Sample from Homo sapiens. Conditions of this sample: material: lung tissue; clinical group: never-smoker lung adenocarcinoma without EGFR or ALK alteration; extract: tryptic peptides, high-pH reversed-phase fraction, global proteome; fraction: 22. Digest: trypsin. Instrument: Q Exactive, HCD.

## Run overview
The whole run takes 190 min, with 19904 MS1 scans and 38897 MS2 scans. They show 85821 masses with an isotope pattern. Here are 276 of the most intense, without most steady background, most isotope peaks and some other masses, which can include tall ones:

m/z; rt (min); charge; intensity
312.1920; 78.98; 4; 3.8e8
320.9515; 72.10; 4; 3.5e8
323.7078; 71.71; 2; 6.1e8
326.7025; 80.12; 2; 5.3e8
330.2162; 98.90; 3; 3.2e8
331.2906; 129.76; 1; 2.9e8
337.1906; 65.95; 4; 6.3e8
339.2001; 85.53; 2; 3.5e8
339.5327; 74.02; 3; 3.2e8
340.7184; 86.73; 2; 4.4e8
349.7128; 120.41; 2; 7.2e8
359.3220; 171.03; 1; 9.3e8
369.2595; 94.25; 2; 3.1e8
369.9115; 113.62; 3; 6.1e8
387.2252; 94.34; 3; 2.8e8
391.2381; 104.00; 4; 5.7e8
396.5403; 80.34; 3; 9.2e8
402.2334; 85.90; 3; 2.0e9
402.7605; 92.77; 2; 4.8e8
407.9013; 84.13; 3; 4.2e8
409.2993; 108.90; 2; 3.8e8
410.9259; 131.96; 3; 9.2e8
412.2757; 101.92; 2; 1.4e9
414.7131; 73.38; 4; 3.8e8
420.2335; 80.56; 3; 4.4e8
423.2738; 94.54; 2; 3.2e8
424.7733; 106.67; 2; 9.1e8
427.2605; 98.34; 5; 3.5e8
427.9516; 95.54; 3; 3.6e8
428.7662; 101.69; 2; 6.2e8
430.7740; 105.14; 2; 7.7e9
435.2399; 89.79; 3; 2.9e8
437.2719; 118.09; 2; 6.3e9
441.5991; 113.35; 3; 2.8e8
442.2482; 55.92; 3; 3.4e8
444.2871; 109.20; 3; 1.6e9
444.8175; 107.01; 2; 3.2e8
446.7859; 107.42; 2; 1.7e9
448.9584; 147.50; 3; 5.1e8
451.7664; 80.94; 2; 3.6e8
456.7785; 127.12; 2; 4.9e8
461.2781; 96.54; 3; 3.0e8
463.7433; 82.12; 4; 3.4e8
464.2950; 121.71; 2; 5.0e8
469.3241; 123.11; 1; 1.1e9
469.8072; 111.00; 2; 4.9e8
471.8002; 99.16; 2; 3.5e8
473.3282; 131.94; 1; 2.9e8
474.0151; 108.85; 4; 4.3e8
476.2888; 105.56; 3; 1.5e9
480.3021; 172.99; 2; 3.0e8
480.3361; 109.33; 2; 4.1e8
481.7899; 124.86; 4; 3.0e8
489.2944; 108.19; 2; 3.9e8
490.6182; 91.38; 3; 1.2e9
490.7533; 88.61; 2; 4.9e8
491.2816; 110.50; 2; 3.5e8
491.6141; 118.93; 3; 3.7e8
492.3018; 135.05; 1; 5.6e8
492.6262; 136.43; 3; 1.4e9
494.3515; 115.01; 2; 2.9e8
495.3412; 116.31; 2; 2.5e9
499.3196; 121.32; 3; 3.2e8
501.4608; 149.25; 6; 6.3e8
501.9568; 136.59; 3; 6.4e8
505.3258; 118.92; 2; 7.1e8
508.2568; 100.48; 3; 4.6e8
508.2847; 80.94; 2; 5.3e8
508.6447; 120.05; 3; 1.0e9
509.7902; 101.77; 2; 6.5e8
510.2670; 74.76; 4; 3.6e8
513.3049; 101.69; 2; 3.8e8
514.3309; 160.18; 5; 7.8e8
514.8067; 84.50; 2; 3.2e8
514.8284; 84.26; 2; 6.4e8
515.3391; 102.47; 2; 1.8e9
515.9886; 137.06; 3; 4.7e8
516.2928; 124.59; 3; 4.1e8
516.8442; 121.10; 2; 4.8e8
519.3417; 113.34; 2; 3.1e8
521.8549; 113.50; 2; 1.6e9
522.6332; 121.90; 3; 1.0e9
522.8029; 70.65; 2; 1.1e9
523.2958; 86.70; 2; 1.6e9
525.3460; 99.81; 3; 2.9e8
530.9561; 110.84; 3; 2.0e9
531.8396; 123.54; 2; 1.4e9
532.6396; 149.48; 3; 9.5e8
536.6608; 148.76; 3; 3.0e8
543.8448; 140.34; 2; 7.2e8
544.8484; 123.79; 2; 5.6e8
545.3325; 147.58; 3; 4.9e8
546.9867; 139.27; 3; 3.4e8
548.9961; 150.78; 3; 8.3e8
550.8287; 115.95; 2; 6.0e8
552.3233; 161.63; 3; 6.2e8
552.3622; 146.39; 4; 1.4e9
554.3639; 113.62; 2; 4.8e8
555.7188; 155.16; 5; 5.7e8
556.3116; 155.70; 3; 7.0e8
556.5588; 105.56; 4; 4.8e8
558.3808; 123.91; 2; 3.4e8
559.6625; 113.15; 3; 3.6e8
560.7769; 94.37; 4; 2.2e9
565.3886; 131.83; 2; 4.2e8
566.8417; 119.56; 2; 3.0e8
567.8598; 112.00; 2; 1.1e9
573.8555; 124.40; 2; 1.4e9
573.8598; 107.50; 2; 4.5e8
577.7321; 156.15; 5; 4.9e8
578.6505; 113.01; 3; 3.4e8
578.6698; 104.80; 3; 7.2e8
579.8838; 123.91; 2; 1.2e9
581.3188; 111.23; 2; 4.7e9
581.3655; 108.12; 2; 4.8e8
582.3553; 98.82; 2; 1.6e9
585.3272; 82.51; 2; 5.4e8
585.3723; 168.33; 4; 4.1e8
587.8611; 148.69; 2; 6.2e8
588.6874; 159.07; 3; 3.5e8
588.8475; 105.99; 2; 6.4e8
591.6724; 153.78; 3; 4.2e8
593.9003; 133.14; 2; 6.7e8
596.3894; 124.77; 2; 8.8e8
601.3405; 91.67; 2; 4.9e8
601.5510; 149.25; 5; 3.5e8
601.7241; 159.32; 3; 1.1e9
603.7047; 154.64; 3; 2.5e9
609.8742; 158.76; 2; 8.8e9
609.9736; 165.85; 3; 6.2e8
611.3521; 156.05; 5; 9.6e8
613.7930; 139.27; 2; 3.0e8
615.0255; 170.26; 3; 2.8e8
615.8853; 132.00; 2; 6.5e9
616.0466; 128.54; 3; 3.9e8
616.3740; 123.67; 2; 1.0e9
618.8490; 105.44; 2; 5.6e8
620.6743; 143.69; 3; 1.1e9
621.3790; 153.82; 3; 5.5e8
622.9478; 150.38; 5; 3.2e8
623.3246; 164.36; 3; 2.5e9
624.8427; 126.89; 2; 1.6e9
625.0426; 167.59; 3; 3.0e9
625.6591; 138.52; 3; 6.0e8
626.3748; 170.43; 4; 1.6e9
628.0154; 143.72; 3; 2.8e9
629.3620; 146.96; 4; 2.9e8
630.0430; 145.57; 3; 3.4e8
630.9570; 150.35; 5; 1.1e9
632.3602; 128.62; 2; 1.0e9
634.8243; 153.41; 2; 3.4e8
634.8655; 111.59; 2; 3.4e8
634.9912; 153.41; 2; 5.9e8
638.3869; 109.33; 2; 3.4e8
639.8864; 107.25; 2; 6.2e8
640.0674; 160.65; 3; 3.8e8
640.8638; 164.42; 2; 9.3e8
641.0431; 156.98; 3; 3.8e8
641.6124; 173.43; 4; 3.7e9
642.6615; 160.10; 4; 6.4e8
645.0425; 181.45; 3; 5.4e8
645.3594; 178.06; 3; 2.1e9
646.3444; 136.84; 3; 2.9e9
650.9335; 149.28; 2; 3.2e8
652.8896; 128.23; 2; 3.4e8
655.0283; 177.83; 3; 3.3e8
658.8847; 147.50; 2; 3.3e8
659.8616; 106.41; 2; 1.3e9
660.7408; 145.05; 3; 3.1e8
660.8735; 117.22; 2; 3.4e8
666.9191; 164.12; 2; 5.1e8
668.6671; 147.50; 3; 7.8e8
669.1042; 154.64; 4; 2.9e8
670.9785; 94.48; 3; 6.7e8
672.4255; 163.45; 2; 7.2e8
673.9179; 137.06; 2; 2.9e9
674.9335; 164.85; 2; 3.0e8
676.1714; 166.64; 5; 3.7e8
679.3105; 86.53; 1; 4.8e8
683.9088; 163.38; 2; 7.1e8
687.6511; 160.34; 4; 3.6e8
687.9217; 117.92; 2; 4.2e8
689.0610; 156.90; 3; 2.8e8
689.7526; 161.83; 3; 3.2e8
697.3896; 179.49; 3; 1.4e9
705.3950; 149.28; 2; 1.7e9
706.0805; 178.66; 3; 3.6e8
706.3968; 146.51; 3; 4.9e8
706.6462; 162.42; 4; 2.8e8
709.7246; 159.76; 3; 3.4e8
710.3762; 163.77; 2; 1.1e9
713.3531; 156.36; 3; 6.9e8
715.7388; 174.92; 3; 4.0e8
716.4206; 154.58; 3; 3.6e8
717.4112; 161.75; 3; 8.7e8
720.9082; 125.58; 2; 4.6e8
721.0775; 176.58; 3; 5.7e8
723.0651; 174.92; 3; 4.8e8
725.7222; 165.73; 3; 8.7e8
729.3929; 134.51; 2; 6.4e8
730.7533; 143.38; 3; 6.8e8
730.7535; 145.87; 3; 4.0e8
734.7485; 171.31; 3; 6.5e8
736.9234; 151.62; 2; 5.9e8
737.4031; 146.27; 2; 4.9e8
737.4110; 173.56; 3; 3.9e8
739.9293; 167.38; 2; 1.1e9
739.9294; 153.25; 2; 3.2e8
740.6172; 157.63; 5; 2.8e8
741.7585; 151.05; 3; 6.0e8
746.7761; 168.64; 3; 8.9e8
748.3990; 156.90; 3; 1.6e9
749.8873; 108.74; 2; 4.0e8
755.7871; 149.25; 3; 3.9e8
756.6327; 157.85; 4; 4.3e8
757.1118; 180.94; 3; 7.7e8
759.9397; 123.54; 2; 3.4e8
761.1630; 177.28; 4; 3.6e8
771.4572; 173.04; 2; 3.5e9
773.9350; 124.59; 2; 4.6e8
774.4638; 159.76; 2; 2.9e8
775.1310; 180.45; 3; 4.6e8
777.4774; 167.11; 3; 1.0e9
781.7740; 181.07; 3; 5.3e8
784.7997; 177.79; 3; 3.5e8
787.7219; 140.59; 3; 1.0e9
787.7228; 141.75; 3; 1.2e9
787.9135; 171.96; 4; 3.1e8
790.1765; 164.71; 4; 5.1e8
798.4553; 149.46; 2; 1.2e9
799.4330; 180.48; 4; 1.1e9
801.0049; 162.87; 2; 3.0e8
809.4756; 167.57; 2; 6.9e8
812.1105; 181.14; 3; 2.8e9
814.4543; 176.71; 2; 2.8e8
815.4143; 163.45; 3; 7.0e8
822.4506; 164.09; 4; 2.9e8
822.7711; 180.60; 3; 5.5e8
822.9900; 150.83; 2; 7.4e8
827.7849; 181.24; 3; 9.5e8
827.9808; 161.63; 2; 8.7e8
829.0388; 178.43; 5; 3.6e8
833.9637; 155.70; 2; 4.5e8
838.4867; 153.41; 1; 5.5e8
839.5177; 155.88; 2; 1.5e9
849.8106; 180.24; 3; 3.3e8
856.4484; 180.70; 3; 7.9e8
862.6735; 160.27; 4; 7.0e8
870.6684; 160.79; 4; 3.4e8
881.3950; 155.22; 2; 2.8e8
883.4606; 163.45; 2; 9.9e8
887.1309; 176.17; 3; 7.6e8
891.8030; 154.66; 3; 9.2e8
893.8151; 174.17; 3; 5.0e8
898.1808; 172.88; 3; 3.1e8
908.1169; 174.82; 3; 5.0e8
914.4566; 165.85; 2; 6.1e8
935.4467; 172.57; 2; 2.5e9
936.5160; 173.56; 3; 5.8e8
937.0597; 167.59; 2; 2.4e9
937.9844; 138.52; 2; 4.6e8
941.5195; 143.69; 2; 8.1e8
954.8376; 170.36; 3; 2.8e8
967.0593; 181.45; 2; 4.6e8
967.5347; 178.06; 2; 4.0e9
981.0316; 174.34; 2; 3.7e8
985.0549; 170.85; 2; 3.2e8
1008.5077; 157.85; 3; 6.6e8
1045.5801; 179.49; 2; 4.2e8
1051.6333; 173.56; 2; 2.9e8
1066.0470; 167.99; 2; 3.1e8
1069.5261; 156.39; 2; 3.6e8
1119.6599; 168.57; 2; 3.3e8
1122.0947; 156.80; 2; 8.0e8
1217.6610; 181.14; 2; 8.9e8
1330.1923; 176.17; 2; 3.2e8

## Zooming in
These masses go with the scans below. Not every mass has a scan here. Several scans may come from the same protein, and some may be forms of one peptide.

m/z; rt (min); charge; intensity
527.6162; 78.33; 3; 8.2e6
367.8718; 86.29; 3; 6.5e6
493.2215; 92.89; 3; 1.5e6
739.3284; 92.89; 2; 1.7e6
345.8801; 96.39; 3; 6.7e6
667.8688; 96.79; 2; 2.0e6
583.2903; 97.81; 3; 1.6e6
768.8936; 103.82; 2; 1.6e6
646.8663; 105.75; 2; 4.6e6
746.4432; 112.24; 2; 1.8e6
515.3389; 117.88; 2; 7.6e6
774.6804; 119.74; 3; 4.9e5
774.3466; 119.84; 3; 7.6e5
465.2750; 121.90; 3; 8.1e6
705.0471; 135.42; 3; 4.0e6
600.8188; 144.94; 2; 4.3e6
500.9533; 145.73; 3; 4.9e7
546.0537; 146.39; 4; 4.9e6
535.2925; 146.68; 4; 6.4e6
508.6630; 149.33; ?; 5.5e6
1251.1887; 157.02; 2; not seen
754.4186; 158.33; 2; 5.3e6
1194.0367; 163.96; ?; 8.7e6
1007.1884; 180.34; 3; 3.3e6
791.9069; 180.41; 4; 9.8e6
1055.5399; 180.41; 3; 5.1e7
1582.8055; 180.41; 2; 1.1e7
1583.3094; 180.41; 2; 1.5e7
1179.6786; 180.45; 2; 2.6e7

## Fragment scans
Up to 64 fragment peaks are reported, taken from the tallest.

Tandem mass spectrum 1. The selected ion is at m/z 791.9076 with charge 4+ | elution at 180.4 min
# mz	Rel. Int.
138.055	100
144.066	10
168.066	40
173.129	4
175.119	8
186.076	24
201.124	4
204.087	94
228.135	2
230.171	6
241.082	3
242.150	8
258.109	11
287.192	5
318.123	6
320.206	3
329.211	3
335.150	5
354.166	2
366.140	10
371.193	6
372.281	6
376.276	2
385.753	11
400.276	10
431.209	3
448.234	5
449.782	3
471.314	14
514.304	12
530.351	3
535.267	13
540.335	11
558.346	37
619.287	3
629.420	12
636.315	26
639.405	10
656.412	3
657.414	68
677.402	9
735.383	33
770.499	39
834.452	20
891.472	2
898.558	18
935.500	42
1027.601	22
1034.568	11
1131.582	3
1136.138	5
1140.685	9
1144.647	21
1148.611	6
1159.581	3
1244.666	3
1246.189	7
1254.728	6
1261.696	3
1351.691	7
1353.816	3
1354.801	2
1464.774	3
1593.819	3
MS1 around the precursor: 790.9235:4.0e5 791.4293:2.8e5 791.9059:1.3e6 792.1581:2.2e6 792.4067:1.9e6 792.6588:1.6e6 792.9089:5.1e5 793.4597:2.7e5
Candidate sequences:
#1 (+229.16)-GIASVLQELNVTVVTSLC(+57.02)R plus an N-glycan near 876 Da; its composition is open (prob. 90%)
Peak labels:
y1	175.119
y2	335.150
y3	448.234
y4	535.267
y5	636.315
y6	735.383
y7	834.452
y8	935.500
y9	1034.568
y10	1148.611
y11	1261.696
b1	287.192
b2	400.276
b3	471.314
b4	558.346
b5	657.414
b6	770.499
b7	898.558
b8	1027.601
b9	1140.685
b10	1254.728
y2-NH3	318.123
y3-NH3	431.209
y5-NH3	619.287
y10-NH3	1131.582
y11-NH3	1244.666
b4-H2O	540.335
b5-H2O	639.405
a2	372.281
a4	530.351
a5	629.420
oxonium HexNAc fragment	138.055
oxonium HexNAc fragment	144.066
oxonium HexNAc-2H2O	168.066
oxonium HexNAc-H2O	186.076
oxonium HexNAc	204.087
oxonium HexHexNAc	366.140
Y0 2+	1144.647
Y1 2+	1246.189
int(VT-CO)	173.129
int(VT)	201.124
int(LN)	228.135
int(LQ)	242.150
int(QE)	258.109
int(LQE)	371.193
cleaved tag	230.171

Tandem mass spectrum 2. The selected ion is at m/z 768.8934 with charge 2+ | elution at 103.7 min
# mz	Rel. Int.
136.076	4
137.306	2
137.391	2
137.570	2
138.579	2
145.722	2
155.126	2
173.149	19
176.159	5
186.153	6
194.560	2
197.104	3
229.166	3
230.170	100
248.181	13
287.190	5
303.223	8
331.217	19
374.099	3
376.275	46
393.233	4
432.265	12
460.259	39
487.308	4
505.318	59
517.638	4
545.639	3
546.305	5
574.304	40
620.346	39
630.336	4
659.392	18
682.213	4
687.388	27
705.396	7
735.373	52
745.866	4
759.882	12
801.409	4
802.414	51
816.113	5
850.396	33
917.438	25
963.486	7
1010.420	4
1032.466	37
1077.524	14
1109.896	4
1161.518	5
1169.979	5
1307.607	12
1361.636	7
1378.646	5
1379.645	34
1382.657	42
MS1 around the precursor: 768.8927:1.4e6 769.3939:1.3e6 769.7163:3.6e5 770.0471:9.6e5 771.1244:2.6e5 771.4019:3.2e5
Candidate sequences:
#1 (+229.16)-TENLN(+0.98)DDEK(+229.16) (prob. 99%)
Peak labels:
y1	376.275
y2	505.318
y3	620.346
y4	735.373
y5	850.396
y6	963.486
y7	1077.524
b1	331.217
b2	460.259
b3	574.304
b4	687.388
b5	802.414
b6	917.438
b7	1032.466
b8	1161.518
y2-H2O	487.308
a1	303.223
a2	432.265
a3	546.305
a4	659.392
prec-H2O 2+	759.882
cleaved tag	230.170

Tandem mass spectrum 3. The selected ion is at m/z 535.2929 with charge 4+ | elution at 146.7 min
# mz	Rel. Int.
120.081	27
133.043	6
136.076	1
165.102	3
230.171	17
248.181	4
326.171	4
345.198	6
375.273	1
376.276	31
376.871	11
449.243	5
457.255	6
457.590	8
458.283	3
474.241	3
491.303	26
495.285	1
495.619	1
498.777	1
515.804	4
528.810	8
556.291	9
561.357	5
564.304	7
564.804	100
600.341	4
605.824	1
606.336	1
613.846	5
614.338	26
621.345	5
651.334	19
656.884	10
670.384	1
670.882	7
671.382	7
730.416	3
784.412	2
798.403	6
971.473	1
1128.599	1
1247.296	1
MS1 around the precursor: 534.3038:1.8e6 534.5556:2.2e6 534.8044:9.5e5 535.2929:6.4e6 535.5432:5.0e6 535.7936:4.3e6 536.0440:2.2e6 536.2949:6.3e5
Candidate sequences:
#1 (+229.16)-DLYHRVDVIFC(+57.02)DK(+229.16) (prob. 99%)
Peak labels:
y1	376.276
y2	491.303
y3	651.334
y3 2+	326.171
y4	798.403
b1	345.198
b2	458.283
b3	621.345
b7	1128.599
b7 2+	564.804
b7 3+	376.871
b8 2+	614.338
b9 2+	670.882
b5-NH3 2+	449.243
b6-NH3 2+	498.777
b7-NH3 2+	556.291
b8-NH3 2+	605.824
imm F	120.081
imm C(cam)	133.043
imm Y	136.076
cleaved tag	230.171
b9 2+ isotope	671.382

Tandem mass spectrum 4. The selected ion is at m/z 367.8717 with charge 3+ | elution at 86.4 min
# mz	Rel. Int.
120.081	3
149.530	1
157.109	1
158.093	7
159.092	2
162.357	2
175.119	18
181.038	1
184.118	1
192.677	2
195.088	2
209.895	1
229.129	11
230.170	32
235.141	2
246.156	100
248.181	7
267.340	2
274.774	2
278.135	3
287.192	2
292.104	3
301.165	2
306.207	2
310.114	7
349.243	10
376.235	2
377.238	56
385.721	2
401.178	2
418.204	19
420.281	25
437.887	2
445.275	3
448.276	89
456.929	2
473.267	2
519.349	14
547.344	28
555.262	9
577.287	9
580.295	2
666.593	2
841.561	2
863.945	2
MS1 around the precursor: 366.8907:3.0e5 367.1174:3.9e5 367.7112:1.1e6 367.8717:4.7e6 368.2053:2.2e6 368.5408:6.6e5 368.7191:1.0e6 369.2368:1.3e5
Candidate sequences:
#1 (+229.16)-FAVHGDAR (prob. 99%)
Peak labels:
y1	175.119
y2	246.156
y4	418.204
y5	555.262
y5 2+	278.135
b1	377.238
b2	448.276
b3	547.344
y1-H2O	157.109
y1-NH3	158.093
y2-NH3	229.129
y4-NH3	401.178
a1	349.243
a2	420.281
a3	519.349
int(HG)	195.088
int(HGD)	310.114
imm F	120.081
cleaved tag	230.170

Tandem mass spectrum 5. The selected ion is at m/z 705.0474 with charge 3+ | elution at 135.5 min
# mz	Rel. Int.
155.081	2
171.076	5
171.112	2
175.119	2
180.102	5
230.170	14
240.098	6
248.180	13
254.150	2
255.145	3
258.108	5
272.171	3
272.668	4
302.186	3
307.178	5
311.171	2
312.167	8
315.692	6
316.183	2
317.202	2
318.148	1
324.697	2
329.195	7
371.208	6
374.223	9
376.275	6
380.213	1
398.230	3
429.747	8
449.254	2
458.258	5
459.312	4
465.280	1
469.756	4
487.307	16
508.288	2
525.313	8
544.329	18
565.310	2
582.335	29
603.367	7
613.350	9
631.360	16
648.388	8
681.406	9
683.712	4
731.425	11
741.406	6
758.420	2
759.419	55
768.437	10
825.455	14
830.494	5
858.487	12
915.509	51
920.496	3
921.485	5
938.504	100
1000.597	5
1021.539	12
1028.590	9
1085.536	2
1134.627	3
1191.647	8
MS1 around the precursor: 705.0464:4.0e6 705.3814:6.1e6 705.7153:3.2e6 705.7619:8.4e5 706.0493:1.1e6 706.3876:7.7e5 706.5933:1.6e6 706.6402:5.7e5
Candidate sequences:
#1 (+229.16)-SGLGSQVGLM(+15.99)P(+15.99)GSVGPVGPR (prob. 90%)
Peak labels:
y1	175.119
y2	272.171
y3	329.195
y5	525.313
y6	582.335
y7	681.406
y8	768.437
y9	825.455
y10	938.504
y10 2+	469.756
y11	1085.536
b1	317.202
b2	374.223
b3	487.307
b4	544.329
b5	631.360
b6	759.419
b7	858.487
b8	915.509
b9	1028.590
y2-NH3	255.145
y3-NH3	312.167
y5-NH3	508.288
y6-NH3	565.310
y10-H2O	920.496
y10-NH3	921.485
y11-CH4SO	1021.539
y12-CH4SO	1134.627
y13-CH4SO	1191.647
b5-H2O	613.350
b6-H2O	741.406
a3	459.312
a5	603.367
a6	731.425
a7	830.494
a9	1000.597
prec-CH4SO 3+	683.712
int(GP)	155.081
int(P(+15.99)G)	171.076
int(GL)	171.112
int(P(+15.99)GS-H2O)	240.098
int(VGP)	254.150
int(P(+15.99)GS)	258.108
int(GPVG)	311.171
int(GLM(+15.99))	318.148
cleaved tag	230.170

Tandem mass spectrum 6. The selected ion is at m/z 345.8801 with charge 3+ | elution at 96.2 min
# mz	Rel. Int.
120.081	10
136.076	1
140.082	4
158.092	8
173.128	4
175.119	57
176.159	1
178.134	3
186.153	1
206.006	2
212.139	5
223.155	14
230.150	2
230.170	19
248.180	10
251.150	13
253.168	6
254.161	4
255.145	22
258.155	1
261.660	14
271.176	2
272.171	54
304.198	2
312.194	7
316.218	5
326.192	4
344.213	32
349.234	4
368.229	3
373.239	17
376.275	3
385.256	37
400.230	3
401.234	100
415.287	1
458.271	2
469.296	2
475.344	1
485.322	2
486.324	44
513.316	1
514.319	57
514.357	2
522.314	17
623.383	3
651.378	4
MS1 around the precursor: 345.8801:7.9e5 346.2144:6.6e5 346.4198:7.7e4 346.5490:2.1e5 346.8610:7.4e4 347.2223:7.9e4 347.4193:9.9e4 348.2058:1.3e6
Candidate sequences:
#1 (+229.16)-NGLHLPR (prob. 99%)
Peak labels:
y1	175.119
y2	272.171
y3	385.256
y4	522.314
y4 2+	261.660
b1	344.213
b2	401.234
b3	514.319
b4	651.378
b4 2+	326.192
y1-NH3	158.092
y2-H2O	254.161
y2-NH3	255.145
y3-NH3	368.229
a1	316.218
a2	373.239
a3	486.324
a4	623.383
int(LH-CO)	223.155
int(LH)	251.150
cleaved tag	230.170

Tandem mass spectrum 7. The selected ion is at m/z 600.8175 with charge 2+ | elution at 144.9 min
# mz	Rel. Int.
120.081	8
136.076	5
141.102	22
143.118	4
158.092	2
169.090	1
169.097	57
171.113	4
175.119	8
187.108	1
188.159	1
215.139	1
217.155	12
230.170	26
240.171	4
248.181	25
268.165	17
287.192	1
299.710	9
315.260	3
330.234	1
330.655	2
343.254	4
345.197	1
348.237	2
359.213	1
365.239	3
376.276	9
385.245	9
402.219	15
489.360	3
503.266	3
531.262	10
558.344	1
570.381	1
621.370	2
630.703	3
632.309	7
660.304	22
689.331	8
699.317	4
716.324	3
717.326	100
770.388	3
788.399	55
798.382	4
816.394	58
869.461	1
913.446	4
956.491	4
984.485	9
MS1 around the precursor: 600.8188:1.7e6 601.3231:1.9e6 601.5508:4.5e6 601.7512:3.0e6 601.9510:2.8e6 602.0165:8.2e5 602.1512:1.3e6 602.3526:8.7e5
Candidate sequences:
#1 (+229.16)-GDEEGVPAVV (prob. 99%)
Peak labels:
y2	217.155
y4	385.245
b1	287.192
b2	402.219
b3	531.262
b4	660.304
b5	717.326
b6	816.394
b7	913.446
b8	984.485
b5-H2O	699.317
b6-H2O	798.382
a3	503.266
a4	632.309
a5	689.331
a6	788.399
a8	956.491
int(PA-CO)	141.102
int(AV-CO)	143.118
int(PA)	169.097
int(AV)	171.113
int(VPA)	268.165
cleaved tag	230.170

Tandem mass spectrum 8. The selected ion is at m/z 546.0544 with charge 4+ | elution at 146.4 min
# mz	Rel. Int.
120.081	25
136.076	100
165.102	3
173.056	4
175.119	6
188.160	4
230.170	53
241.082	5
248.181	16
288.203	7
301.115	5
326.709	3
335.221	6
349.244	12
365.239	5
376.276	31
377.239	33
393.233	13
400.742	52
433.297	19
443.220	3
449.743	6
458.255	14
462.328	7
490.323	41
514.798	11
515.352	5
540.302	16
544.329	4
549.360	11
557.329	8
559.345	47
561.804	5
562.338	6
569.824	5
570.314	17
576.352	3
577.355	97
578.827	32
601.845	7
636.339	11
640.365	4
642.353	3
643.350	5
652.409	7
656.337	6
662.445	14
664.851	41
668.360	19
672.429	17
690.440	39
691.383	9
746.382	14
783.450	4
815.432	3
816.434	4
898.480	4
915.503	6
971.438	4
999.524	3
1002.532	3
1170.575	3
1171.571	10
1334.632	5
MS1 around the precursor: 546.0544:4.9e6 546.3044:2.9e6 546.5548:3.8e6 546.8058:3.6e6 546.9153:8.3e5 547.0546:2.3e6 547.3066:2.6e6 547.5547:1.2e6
Candidate sequences:
#1 (+229.16)-FLSLYGDQIDMHRK(+229.16) (prob. 99%)
Peak labels:
y1	376.276
y3 2+	335.221
y4 2+	400.742
y5	915.503
y5 2+	458.255
y6 2+	514.798
y7 2+	578.827
y8 2+	636.339
y9 2+	664.851
y10 2+	746.382
b1	377.239
b2	490.323
b3	577.355
b4	690.440
y2-NH3	515.352
y3-NH3	652.409
y3-NH3 2+	326.709
y4-NH3	783.450
y5-NH3	898.480
y5-NH3 2+	449.743
y7-H2O 2+	569.824
y7-NH3 2+	570.314
y9-NH3 2+	656.337
b3-H2O	559.345
b4-H2O	672.429
a1	349.244
a2	462.328
a3	549.360
a4	662.445
int(GD)	173.056
int(GDQ)	301.115
imm F	120.081
imm Y	136.076
cleaved tag	230.170
Probably co-isolated: (+229.16)-YFQFQEEGK(+229.16)/3 at m/z 545.29, with y2 433.297, b2 540.302, y3 562.338, b3 668.360, y4 691.383, b4 815.432

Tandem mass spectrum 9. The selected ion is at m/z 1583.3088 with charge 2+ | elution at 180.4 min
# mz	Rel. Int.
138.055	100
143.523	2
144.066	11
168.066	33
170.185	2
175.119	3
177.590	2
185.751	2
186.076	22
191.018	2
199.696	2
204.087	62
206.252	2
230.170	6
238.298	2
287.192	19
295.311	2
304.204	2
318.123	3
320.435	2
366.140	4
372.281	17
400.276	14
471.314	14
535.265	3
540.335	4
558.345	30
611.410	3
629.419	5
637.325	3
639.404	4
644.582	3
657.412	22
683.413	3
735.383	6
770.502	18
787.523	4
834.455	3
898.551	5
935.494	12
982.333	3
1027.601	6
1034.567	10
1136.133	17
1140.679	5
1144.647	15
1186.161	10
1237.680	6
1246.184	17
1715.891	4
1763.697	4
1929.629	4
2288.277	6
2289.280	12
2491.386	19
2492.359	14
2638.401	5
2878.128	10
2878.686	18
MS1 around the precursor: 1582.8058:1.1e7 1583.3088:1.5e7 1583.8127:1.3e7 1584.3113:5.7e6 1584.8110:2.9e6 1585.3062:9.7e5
Candidate sequences:
#1 (+229.16)-GIASVLQELNVTVVTSLC(+57.02)R, glycosylated (about 876 Da of glycan, composition uncertain), taking the precursor as the M+1 isotope peak (prob. 90%)
Peak labels:
y1	175.119
y4	535.265
y6	735.383
y7	834.455
y8	935.494
y9	1034.567
b1	287.192
b2	400.276
b3	471.314
b4	558.345
b5	657.412
b6	770.502
b7	898.551
b8	1027.601
b9	1140.679
y2-NH3	318.123
b4-H2O	540.335
b5-H2O	639.404
a2	372.281
a5	629.419
oxonium HexNAc fragment	138.055
oxonium HexNAc fragment	144.066
oxonium HexNAc-2H2O	168.066
oxonium HexNAc-H2O	186.076
oxonium HexNAc	204.087
oxonium HexHexNAc	366.140
Y0 2+	1144.647
Y1 2+	1246.184
Y0	2288.277
Y1	2491.386
cleaved tag	230.170
Y0 isotope	2289.280

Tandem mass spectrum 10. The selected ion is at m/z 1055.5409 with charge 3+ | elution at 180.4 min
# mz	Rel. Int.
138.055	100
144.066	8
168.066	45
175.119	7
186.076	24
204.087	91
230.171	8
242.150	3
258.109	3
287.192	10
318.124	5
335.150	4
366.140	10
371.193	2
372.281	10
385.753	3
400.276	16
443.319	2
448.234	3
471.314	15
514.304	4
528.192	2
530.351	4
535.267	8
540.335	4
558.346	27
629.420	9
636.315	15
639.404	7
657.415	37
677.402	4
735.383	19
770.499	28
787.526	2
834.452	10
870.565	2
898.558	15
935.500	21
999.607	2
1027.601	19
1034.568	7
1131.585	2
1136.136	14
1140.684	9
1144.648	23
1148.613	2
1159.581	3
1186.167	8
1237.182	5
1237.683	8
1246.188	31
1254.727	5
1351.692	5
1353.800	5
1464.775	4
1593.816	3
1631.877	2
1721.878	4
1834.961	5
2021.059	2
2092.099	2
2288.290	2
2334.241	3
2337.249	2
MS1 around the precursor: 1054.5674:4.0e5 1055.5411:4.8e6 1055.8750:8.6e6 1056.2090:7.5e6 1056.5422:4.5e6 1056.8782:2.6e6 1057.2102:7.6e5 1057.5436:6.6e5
Candidate sequences:
#1 (+229.16)-GIASVLQELNVTVVTSLC(+57.02)R with an N-glycan of about 876 Da, composition not settled (prob. 90%)
Peak labels:
y1	175.119
y2	335.150
y3	448.234
y4	535.267
y5	636.315
y6	735.383
y7	834.452
y8	935.500
y9	1034.568
y10	1148.613
y14	1631.877
b1	287.192
b2	400.276
b3	471.314
b4	558.346
b5	657.415
b6	770.499
b7	898.558
b8	1027.601
b9	1140.684
b10	1254.727
b11	1353.800
y2-NH3	318.124
y10-NH3	1131.585
b4-H2O	540.335
b5-H2O	639.404
a2	372.281
a3	443.319
a4	530.351
a5	629.420
a7	870.565
a8	999.607
oxonium HexNAc fragment	138.055
oxonium HexNAc fragment	144.066
oxonium HexNAc-2H2O	168.066
oxonium HexNAc-H2O	186.076
oxonium HexNAc	204.087
oxonium HexHexNAc	366.140
oxonium Hex2HexNAc	528.192
Y0 2+	1144.648
Y1 2+	1246.188
Y0	2288.290
int(LQ)	242.150
int(QE)	258.109
int(LQE)	371.193
cleaved tag	230.171

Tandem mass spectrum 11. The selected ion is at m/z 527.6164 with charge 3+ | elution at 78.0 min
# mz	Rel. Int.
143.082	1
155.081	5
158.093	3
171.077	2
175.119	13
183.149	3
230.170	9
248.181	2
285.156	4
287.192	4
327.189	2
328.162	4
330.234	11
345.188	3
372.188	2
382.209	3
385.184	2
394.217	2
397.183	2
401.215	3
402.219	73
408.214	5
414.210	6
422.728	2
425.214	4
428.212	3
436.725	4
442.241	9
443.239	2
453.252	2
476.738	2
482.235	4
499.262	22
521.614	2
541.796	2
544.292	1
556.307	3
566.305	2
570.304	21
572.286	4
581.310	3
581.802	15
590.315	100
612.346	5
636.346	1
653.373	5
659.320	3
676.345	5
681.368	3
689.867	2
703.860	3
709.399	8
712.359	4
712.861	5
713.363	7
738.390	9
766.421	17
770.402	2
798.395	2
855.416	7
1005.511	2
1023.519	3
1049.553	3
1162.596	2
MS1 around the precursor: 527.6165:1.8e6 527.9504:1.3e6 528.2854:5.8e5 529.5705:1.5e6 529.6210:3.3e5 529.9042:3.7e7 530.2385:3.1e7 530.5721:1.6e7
Candidate sequences:
#1 (+229.16)-GDP(+15.99)GSRGPIGPP(+15.99)GR (prob. 75%)
Peak labels:
y1	175.119
y3	345.188
y4	442.241
y5	499.262
y6	612.346
y7	709.399
y8	766.421
y12 2+	590.315
b1	287.192
b2	402.219
b4	572.286
b5	659.320
b6 2+	408.214
b7 2+	436.725
b9 2+	541.796
b10 2+	570.304
b13 2+	703.860
y1-NH3	158.093
y3-NH3	328.162
y4-NH3	425.214
y5-NH3	482.235
y9-NH3 2+	453.252
y11-NH3	1049.553
y12-NH3	1162.596
y12-H2O 2+	581.310
y12-NH3 2+	581.802
b6-NH3	798.395
b7-NH3	855.416
b7-NH3 2+	428.212
b8-NH3 2+	476.738
a4	544.292
prec-H2O 3+	521.614
int(P(+15.99)G-CO)	143.082
int(GP)	155.081
int(P(+15.99)G)	171.077
int(P(+15.99)GSR)	414.210
cleaved tag	230.170

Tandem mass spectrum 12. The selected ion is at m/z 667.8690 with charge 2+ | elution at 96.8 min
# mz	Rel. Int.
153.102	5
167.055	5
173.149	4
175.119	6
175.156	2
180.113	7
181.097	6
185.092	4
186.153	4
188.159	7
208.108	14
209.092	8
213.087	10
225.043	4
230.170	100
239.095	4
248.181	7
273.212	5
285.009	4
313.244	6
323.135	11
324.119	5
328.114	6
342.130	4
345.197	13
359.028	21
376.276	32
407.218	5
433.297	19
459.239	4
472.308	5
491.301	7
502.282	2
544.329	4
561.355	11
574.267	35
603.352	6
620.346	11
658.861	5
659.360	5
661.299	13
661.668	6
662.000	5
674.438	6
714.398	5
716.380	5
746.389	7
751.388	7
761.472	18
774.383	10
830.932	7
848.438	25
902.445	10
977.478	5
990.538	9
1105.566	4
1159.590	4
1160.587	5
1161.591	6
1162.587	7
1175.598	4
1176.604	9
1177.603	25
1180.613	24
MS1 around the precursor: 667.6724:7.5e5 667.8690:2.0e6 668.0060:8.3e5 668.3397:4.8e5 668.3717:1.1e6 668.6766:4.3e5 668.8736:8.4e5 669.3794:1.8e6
Candidate sequences:
#1 (+229.16)-DNDSLQGK(+229.16) (prob. 99%)
Peak labels:
y1	376.276
y2	433.297
y3	561.355
y4	674.438
y5	761.472
y7	990.538
b1	345.197
b2	459.239
b3	574.267
b4	661.299
b5	774.383
b6	902.445
y3-NH3	544.329
a5	746.389
prec-H2O 2+	658.861
prec-NH3 2+	659.360
cleaved tag	230.170

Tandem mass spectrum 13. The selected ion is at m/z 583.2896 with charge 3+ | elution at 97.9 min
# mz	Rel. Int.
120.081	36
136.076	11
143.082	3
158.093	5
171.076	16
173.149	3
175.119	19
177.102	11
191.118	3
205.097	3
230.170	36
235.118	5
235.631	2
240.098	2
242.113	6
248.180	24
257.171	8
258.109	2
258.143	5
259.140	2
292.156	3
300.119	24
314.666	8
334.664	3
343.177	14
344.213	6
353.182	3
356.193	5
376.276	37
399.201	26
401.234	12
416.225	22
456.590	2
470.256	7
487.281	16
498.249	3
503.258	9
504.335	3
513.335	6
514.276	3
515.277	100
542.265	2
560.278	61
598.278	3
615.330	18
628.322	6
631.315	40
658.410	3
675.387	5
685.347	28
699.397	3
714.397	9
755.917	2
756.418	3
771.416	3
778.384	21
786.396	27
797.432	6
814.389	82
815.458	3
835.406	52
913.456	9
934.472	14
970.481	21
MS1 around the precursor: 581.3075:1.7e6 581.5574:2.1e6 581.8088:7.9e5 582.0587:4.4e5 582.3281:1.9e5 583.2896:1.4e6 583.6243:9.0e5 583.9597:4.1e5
Candidate sequences:
#1 (+229.16)-NGNP(+15.99)GEVGFAGSP(+15.99)GAR (prob. 75%)
Peak labels:
y1	175.119
y4	416.225
y5	503.258
y6	560.278
y7	631.315
y8	778.384
y9	835.406
y10	934.472
b1	344.213
b2	401.234
b3	515.277
b4	628.322
b5	685.347
b6	814.389
b7	913.456
b8	970.481
y1-NH3	158.093
y4-NH3	399.201
y6-H2O	542.265
b3-NH3	498.249
a3	487.281
a6	786.396
int(P(+15.99)G-CO)	143.082
int(P(+15.99)G)	171.076
int(GF-CO)	177.102
int(GF)	205.097
int(GSP(+15.99)-H2O)	240.098
int(P(+15.99)GA)	242.113
int(GSP(+15.99))	258.109
int(P(+15.99)GE)	300.119
imm F	120.081
cleaved tag	230.170

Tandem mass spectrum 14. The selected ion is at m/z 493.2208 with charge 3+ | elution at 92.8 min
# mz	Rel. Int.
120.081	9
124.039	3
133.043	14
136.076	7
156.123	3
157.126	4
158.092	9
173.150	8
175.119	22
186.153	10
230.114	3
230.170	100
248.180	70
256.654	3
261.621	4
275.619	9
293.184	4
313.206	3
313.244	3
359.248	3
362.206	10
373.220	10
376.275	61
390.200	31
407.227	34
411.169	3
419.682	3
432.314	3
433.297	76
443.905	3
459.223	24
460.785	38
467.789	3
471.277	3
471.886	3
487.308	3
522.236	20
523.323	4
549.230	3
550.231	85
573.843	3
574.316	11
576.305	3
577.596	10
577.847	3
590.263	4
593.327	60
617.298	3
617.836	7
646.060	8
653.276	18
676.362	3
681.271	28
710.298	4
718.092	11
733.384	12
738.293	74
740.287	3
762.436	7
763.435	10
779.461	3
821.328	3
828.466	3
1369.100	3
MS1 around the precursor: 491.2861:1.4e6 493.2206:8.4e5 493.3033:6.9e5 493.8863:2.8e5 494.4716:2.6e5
Candidate sequences:
#1 (+229.16)-C(+57.02)C(+57.02)MGM(+15.99)C(+57.02)GK(+229.16) (prob. 99%)
Peak labels:
y1	376.275
y2	433.297
y3	593.327
b1	390.200
b2	550.231
b3	681.271
b4	738.293
y1-NH3	359.248
y3-NH3	576.305
y4-CH4SO	676.362
y5-CH4SO	733.384
b5-CH4SO	821.328
a1	362.206
a2	522.236
a3	653.276
a4	710.298
prec-CH4SO 3+	471.886
imm C(cam)	133.043
cleaved tag	230.170

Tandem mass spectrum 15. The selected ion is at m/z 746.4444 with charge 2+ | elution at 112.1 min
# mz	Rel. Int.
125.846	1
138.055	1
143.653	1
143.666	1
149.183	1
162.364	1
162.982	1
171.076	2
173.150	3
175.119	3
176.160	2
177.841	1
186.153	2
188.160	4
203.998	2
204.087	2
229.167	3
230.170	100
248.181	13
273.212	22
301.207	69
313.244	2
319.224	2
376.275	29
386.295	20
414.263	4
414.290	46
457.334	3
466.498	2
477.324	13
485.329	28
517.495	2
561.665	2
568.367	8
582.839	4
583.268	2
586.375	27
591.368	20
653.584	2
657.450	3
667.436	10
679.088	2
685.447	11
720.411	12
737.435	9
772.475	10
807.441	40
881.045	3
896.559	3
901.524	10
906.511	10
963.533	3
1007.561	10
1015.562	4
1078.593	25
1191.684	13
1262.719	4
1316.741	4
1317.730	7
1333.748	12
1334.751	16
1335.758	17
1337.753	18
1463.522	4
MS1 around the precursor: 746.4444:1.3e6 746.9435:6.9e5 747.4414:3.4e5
Candidate sequences:
#1 (+229.16)-AIATVSENTK(+229.16) (prob. 99%)
Peak labels:
y1	376.275
y2	477.324
y3	591.368
y4	720.411
y5	807.441
y6	906.511
y7	1007.561
y8	1078.593
y9	1191.684
b1	301.207
b2	414.290
b3	485.329
b4	586.375
b5	685.447
b6	772.475
b7	901.524
b8	1015.562
b4-H2O	568.367
b5-H2O	667.436
a1	273.212
a2	386.295
a3	457.334
a5	657.450
prec-H2O 2+	737.435
cleaved tag	230.170

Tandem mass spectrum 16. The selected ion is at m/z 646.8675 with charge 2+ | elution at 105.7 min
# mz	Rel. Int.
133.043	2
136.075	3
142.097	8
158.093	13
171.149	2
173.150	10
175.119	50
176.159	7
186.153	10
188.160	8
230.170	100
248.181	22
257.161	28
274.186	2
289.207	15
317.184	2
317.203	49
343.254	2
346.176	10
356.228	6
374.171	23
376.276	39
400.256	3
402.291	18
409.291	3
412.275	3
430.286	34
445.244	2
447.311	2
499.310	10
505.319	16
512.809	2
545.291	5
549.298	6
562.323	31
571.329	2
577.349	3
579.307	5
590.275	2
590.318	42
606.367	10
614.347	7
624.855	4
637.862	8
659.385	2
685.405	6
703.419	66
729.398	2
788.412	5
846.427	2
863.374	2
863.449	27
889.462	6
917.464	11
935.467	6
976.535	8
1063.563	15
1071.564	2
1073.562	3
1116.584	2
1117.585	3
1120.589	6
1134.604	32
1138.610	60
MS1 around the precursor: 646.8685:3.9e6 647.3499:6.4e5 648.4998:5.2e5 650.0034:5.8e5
Candidate sequences:
#1 (+229.16)-SLC(+57.02)PTEK(+229.16) (prob. 99%)
Peak labels:
y1	376.276
y2	505.319
y3	606.367
y4	703.419
y5	863.449
y6	976.535
b1	317.203
b2	430.286
b3	590.318
b5	788.412
b6	917.464
y4-H2O	685.405
y5-NH3	846.427
b2-H2O	412.275
a1	289.207
a2	402.291
a3	562.323
a6	889.462
prec-H2O 2+	637.862
imm C(cam)	133.043
cleaved tag	230.170

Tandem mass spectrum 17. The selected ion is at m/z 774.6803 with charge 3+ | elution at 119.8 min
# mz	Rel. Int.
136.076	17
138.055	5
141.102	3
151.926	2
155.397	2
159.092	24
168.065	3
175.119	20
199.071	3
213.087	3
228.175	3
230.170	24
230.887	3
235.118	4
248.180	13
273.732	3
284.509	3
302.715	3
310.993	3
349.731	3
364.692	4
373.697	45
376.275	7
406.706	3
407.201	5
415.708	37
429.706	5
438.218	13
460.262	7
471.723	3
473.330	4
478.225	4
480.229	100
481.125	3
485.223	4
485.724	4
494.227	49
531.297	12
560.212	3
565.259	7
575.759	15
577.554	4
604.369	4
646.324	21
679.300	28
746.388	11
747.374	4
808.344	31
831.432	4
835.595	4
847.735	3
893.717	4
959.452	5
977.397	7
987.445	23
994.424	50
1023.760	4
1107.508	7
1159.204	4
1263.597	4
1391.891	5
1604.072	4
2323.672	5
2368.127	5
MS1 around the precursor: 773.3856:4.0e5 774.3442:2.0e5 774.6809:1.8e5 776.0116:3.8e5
Candidate sequences:
#1 (+229.16)-TEADM(+15.99)EEYIWENSSSER picked at isotope +1 (prob. 90%)
Peak labels:
y1	175.119
y4	478.225
y5	565.259
y6	679.300
y7	808.344
y8	994.424
y9	1107.508
b2	460.262
b3	531.297
b4	646.324
y8-NH3	977.397
b7-CH4SO	987.445
b9-CH4SO	1263.597
imm Y	136.076
imm W	159.092
cleaved tag	230.170

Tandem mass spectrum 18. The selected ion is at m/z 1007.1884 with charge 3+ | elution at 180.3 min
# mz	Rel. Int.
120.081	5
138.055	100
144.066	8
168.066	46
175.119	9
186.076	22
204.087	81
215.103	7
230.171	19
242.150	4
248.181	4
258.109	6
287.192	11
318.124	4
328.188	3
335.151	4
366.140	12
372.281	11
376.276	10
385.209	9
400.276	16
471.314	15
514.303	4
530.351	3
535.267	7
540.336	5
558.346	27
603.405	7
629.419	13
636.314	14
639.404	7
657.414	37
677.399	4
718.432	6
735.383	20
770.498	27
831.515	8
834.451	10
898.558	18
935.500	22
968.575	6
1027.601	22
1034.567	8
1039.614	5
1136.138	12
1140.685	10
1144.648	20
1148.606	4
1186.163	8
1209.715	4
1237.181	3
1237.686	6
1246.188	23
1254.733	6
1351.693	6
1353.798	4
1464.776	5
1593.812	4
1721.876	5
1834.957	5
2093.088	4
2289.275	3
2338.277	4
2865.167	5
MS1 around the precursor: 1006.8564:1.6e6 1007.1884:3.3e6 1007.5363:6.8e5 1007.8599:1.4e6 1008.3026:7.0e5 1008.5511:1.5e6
Candidate sequences:
#1 (+229.16)-GIASVLQELN(+730.26)VTVVTSLC(+57.02)R picked at isotope +1 (prob. 90%)
Peak labels:
y1	175.119
y2	335.151
y4	535.267
y5	636.314
y6	735.383
y7	834.451
y8	935.500
y9	1034.567
y10	1148.606
b1	287.192
b2	400.276
b3	471.314
b4	558.346
b5	657.414
b6	770.498
b7	898.558
b8	1027.601
b9	1140.685
b10	1254.733
b11	1353.798
y2-NH3	318.124
b4-H2O	540.336
b5-H2O	639.404
a2	372.281
a4	530.351
a5	629.419
oxonium HexNAc fragment	138.055
oxonium HexNAc fragment	144.066
oxonium HexNAc-2H2O	168.066
oxonium HexNAc-H2O	186.076
oxonium HexNAc	204.087
oxonium HexHexNAc	366.140
Y0 2+	1144.648
Y1 2+	1246.188
int(LQ)	242.150
int(QE)	258.109
cleaved tag	230.171

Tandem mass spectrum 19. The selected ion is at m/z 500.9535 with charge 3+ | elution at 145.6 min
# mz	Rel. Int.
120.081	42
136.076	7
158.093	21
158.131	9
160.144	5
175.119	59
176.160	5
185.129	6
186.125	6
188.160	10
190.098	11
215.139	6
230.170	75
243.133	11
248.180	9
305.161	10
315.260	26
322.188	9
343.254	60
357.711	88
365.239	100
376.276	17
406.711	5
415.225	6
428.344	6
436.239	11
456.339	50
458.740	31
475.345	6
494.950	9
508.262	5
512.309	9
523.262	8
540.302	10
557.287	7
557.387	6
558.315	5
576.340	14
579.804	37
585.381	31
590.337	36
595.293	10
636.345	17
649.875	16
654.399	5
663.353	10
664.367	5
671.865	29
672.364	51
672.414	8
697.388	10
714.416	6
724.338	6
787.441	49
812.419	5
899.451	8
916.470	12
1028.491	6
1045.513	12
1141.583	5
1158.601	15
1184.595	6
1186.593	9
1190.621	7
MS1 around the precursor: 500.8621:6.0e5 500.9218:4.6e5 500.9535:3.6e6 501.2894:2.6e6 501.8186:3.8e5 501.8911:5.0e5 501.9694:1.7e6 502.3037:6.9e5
Candidate sequences:
#1 (+229.16)-LLQ(+0.98)EDSSPLLR (prob. 85%)
Peak labels:
y1	175.119
y8 2+	458.740
y9	1045.513
y9 2+	523.262
y10	1158.601
y10 2+	579.804
b1	343.254
b2	456.339
b3	585.381
y1-NH3	158.093
y6-H2O	654.399
y9-NH3	1028.491
y10-NH3	1141.583
b5-NH3	812.419
b6-NH3	899.451
a1	315.260
a2	428.344
a3	557.387
prec-H2O 3+	494.950
int(LQ(+0.98)-CO)	215.139
int(LQ(+0.98))	243.133
cleaved tag	230.170

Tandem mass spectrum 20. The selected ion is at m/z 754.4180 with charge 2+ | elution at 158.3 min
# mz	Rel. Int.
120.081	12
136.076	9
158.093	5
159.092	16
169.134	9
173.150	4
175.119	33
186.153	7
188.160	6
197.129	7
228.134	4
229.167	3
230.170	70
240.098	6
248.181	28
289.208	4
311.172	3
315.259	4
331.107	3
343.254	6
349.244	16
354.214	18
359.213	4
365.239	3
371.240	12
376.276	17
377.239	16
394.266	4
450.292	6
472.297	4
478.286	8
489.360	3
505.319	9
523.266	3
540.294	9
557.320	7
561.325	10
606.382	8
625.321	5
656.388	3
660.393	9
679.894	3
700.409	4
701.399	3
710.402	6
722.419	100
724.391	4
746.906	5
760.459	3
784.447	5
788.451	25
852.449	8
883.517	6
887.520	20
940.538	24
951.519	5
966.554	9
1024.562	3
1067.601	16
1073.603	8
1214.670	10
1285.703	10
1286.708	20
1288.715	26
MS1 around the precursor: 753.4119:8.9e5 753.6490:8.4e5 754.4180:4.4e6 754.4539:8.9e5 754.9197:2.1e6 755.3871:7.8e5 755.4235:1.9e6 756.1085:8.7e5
Candidate sequences:
#1 (+229.16)-FTM(+15.99)VQVWPVR (prob. 99%)
Peak labels:
y1	175.119
y3	371.240
y4	557.320
y5	656.388
y6	784.447
y7	883.517
b1	377.239
b2	478.286
b3	625.321
b4	724.391
b5	852.449
b6	951.519
y1-NH3	158.093
y3-NH3	354.214
y4-NH3	540.294
y8-CH4SO	966.554
y9-CH4SO	1067.601
b3-CH4SO	561.325
b4-CH4SO	660.393
b5-CH4SO	788.451
b6-CH4SO	887.520
b7-CH4SO	1073.603
a1	349.244
a2	450.292
prec-CH4SO 2+	722.419
imm F	120.081
imm W	159.092
cleaved tag	230.170

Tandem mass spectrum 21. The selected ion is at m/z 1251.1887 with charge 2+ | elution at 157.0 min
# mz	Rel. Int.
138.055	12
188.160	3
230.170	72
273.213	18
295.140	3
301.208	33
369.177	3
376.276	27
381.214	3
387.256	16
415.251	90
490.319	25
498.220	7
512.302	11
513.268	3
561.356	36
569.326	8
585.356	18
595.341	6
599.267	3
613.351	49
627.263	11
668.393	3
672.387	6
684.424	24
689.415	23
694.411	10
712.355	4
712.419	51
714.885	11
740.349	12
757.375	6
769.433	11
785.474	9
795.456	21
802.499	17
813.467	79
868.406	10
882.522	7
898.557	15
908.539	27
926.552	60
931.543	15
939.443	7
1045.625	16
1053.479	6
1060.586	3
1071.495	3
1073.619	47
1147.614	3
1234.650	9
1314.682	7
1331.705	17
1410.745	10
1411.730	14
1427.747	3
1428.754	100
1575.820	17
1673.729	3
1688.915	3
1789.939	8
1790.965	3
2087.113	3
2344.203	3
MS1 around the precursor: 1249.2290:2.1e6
Candidate sequences:
#1 (+229.16)-ANPTVTLFPPSSEELQANK(+229.16) (prob. 99%)
Peak labels:
y1	376.276
y2	490.319
y3	561.356
y4	689.415
y5	802.499
y6	931.543
y7	1060.586
y8	1147.614
y9	1234.650
y10	1331.705
y11	1428.754
y11 2+	714.885
y12	1575.820
y13	1688.915
y14	1789.939
y17	2087.113
b1	301.208
b2	415.251
b3	512.302
b4	613.351
b5	712.419
b6	813.467
b7	926.552
b8	1073.619
y4-NH3	672.387
y5-NH3	785.474
y10-NH3	1314.682
y11-H2O	1410.745
y11-NH3	1411.730
b4-H2O	595.341
b5-H2O	694.411
b6-H2O	795.456
b7-H2O	908.539
a1	273.213
a2	387.256
a4	585.356
a5	684.424
a7	898.557
a8	1045.625
int(PPSS)	369.177
int(PPSSE)	498.220
int(PPSSEE)	627.263
cleaved tag	230.170

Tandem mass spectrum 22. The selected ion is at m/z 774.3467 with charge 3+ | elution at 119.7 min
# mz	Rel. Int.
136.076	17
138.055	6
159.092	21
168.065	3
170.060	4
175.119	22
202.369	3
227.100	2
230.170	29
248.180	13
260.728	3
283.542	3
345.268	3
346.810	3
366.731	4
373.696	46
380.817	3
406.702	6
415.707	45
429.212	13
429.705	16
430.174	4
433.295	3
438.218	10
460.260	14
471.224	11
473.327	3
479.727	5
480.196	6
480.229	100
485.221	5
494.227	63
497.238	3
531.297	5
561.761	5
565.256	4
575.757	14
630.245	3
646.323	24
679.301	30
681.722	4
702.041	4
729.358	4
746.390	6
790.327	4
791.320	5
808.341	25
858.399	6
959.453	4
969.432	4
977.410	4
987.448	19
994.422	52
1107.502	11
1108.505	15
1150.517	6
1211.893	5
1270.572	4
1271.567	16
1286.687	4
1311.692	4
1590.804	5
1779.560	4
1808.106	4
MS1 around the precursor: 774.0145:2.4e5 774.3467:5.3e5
Candidate sequences:
#1 (+229.16)-TEADM(+15.99)EEYIWENSSSER (prob. 90%)
Peak labels:
y1	175.119
y5	565.256
y6	679.301
y7	808.341
y8	994.422
y9	1107.502
y10	1270.572
b2	460.260
b3	531.297
b4	646.323
y7-H2O	790.327
y7-NH3	791.320
b5-CH4SO	729.358
b6-CH4SO	858.399
b7-CH4SO	987.448
b8-CH4SO	1150.517
int(IWE)	429.212
int(WEN)	430.174
imm Y	136.076
imm W	159.092
cleaved tag	230.170
y9 isotope	1108.505

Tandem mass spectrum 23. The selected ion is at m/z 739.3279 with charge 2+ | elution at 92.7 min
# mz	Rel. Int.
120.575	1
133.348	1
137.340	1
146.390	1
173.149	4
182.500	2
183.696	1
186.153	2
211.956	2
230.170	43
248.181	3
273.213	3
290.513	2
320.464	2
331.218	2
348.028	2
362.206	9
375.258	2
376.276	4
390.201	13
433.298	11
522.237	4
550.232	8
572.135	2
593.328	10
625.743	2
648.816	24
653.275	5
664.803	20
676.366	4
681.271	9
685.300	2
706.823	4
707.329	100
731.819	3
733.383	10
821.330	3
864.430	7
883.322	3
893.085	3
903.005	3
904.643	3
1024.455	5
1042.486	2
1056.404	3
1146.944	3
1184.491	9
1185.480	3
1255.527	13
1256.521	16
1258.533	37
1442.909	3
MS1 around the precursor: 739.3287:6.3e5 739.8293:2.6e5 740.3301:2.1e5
The same neutral mass as scan 14, in a different charge state and at about the same time. The peaks in common include scan 14's b1, b2, b3, y1, y2 and y3.
Candidate sequences:
#1 (+229.16)-C(+57.02)C(+57.02)MGM(+15.99)C(+57.02)GK(+229.16) (prob. 95%)
Peak labels:
y1	376.276
y2	433.298
y3	593.328
b1	390.201
b2	550.232
b3	681.271
y4-CH4SO	676.366
y5-CH4SO	733.383
y6-CH4SO	864.430
y7-CH4SO	1024.455
b5-CH4SO	821.330
a1	362.206
a2	522.237
a3	653.275
prec-CH4SO 2+	707.329
cleaved tag	230.170

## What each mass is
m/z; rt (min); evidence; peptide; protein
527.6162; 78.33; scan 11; (+229.16)-GDP(+15.99)GSRGPIGPP(+15.99)GR (uncertain); COL5A2, if the peptide is right
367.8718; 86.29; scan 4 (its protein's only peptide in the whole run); (+229.16)-FAVHGDAR; TPPP (rests on one peptide)
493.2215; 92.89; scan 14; (+229.16)-C(+57.02)C(+57.02)MGM(+15.99)C(+57.02)GK(+229.16); SLPI
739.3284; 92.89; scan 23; (+229.16)-C(+57.02)C(+57.02)MGM(+15.99)C(+57.02)GK(+229.16); SLPI
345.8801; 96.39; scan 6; (+229.16)-NGLHLPR; THOP1
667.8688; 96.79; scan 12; (+229.16)-DNDSLQGK(+229.16); RABEP1
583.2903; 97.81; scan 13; (+229.16)-NGNP(+15.99)GEVGFAGSP(+15.99)GAR (uncertain); COL5A2, if the peptide is right
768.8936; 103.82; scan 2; (+229.16)-TENLN(+0.98)DDEK(+229.16); LCP1
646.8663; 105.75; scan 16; (+229.16)-SLC(+57.02)PTEK(+229.16); TOMM70
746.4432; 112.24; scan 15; (+229.16)-AIATVSENTK(+229.16); RABEP1
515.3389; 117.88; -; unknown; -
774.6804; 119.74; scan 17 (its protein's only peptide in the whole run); (+229.16)-TEADM(+15.99)EEYIWENSSSER picked at isotope +1; MRPS35 (rests on one peptide)
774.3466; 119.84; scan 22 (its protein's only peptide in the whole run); (+229.16)-TEADM(+15.99)EEYIWENSSSER; MRPS35 (rests on one peptide)
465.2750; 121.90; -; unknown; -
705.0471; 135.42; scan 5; (+229.16)-SGLGSQVGLM(+15.99)P(+15.99)GSVGPVGPR; COL5A2
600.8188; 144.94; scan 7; (+229.16)-GDEEGVPAVV; LCP1
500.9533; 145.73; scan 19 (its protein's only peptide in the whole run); (+229.16)-LLQ(+0.98)EDSSPLLR; DDX41 (rests on one peptide)
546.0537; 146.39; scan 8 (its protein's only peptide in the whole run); (+229.16)-FLSLYGDQIDMHRK(+229.16); ISOC1 (rests on one peptide)
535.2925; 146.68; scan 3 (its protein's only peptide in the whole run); (+229.16)-DLYHRVDVIFC(+57.02)DK(+229.16); USP7 (rests on one peptide)
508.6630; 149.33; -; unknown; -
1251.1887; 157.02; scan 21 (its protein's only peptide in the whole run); (+229.16)-ANPTVTLFPPSSEELQANK(+229.16); Immunoglobulin lambda-1 light chain (P0DOX8) (or a close relative) (rests on one peptide)
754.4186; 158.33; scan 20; (+229.16)-FTM(+15.99)VQVWPVR; ATP6V1A
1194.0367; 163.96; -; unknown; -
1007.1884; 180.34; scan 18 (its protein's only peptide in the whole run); (+229.16)-GIASVLQELN(+730.26)VTVVTSLC(+57.02)R picked at isotope +1; ELANE (rests on one peptide)
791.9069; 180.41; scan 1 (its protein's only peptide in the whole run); (+229.16)-GIASVLQELNVTVVTSLC(+57.02)R carrying about 876 Da of N-glycan of unsettled composition; ELANE (rests on one peptide)
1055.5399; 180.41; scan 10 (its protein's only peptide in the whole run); (+229.16)-GIASVLQELNVTVVTSLC(+57.02)R, glycosylated (about 876 Da of glycan, composition uncertain); ELANE (rests on one peptide)
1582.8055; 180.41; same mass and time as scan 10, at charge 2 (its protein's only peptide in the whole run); (+229.16)-GIASVLQELNVTVVTSLC(+57.02)R with an N-glycan of about 876 Da, composition not settled; ELANE (rests on one peptide)
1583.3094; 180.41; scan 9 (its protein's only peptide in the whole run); (+229.16)-GIASVLQELNVTVVTSLC(+57.02)R, glycosylated (about 876 Da of glycan, composition uncertain), taking the precursor as the M+1 isotope peak; ELANE (rests on one peptide)
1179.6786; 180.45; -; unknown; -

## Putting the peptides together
- Scans 2 and 7: 2 peptides of Plastin-2 (LCP1, P13796). These scans cover residues 310-319 and 571-579 of its 627 residues.
- Scans 12 and 15: 2 peptides of Rab GTPase-binding effector protein 1 (RABEP1, Q15276). These scans cover residues 90-99 and 648-655 of its 862 residues.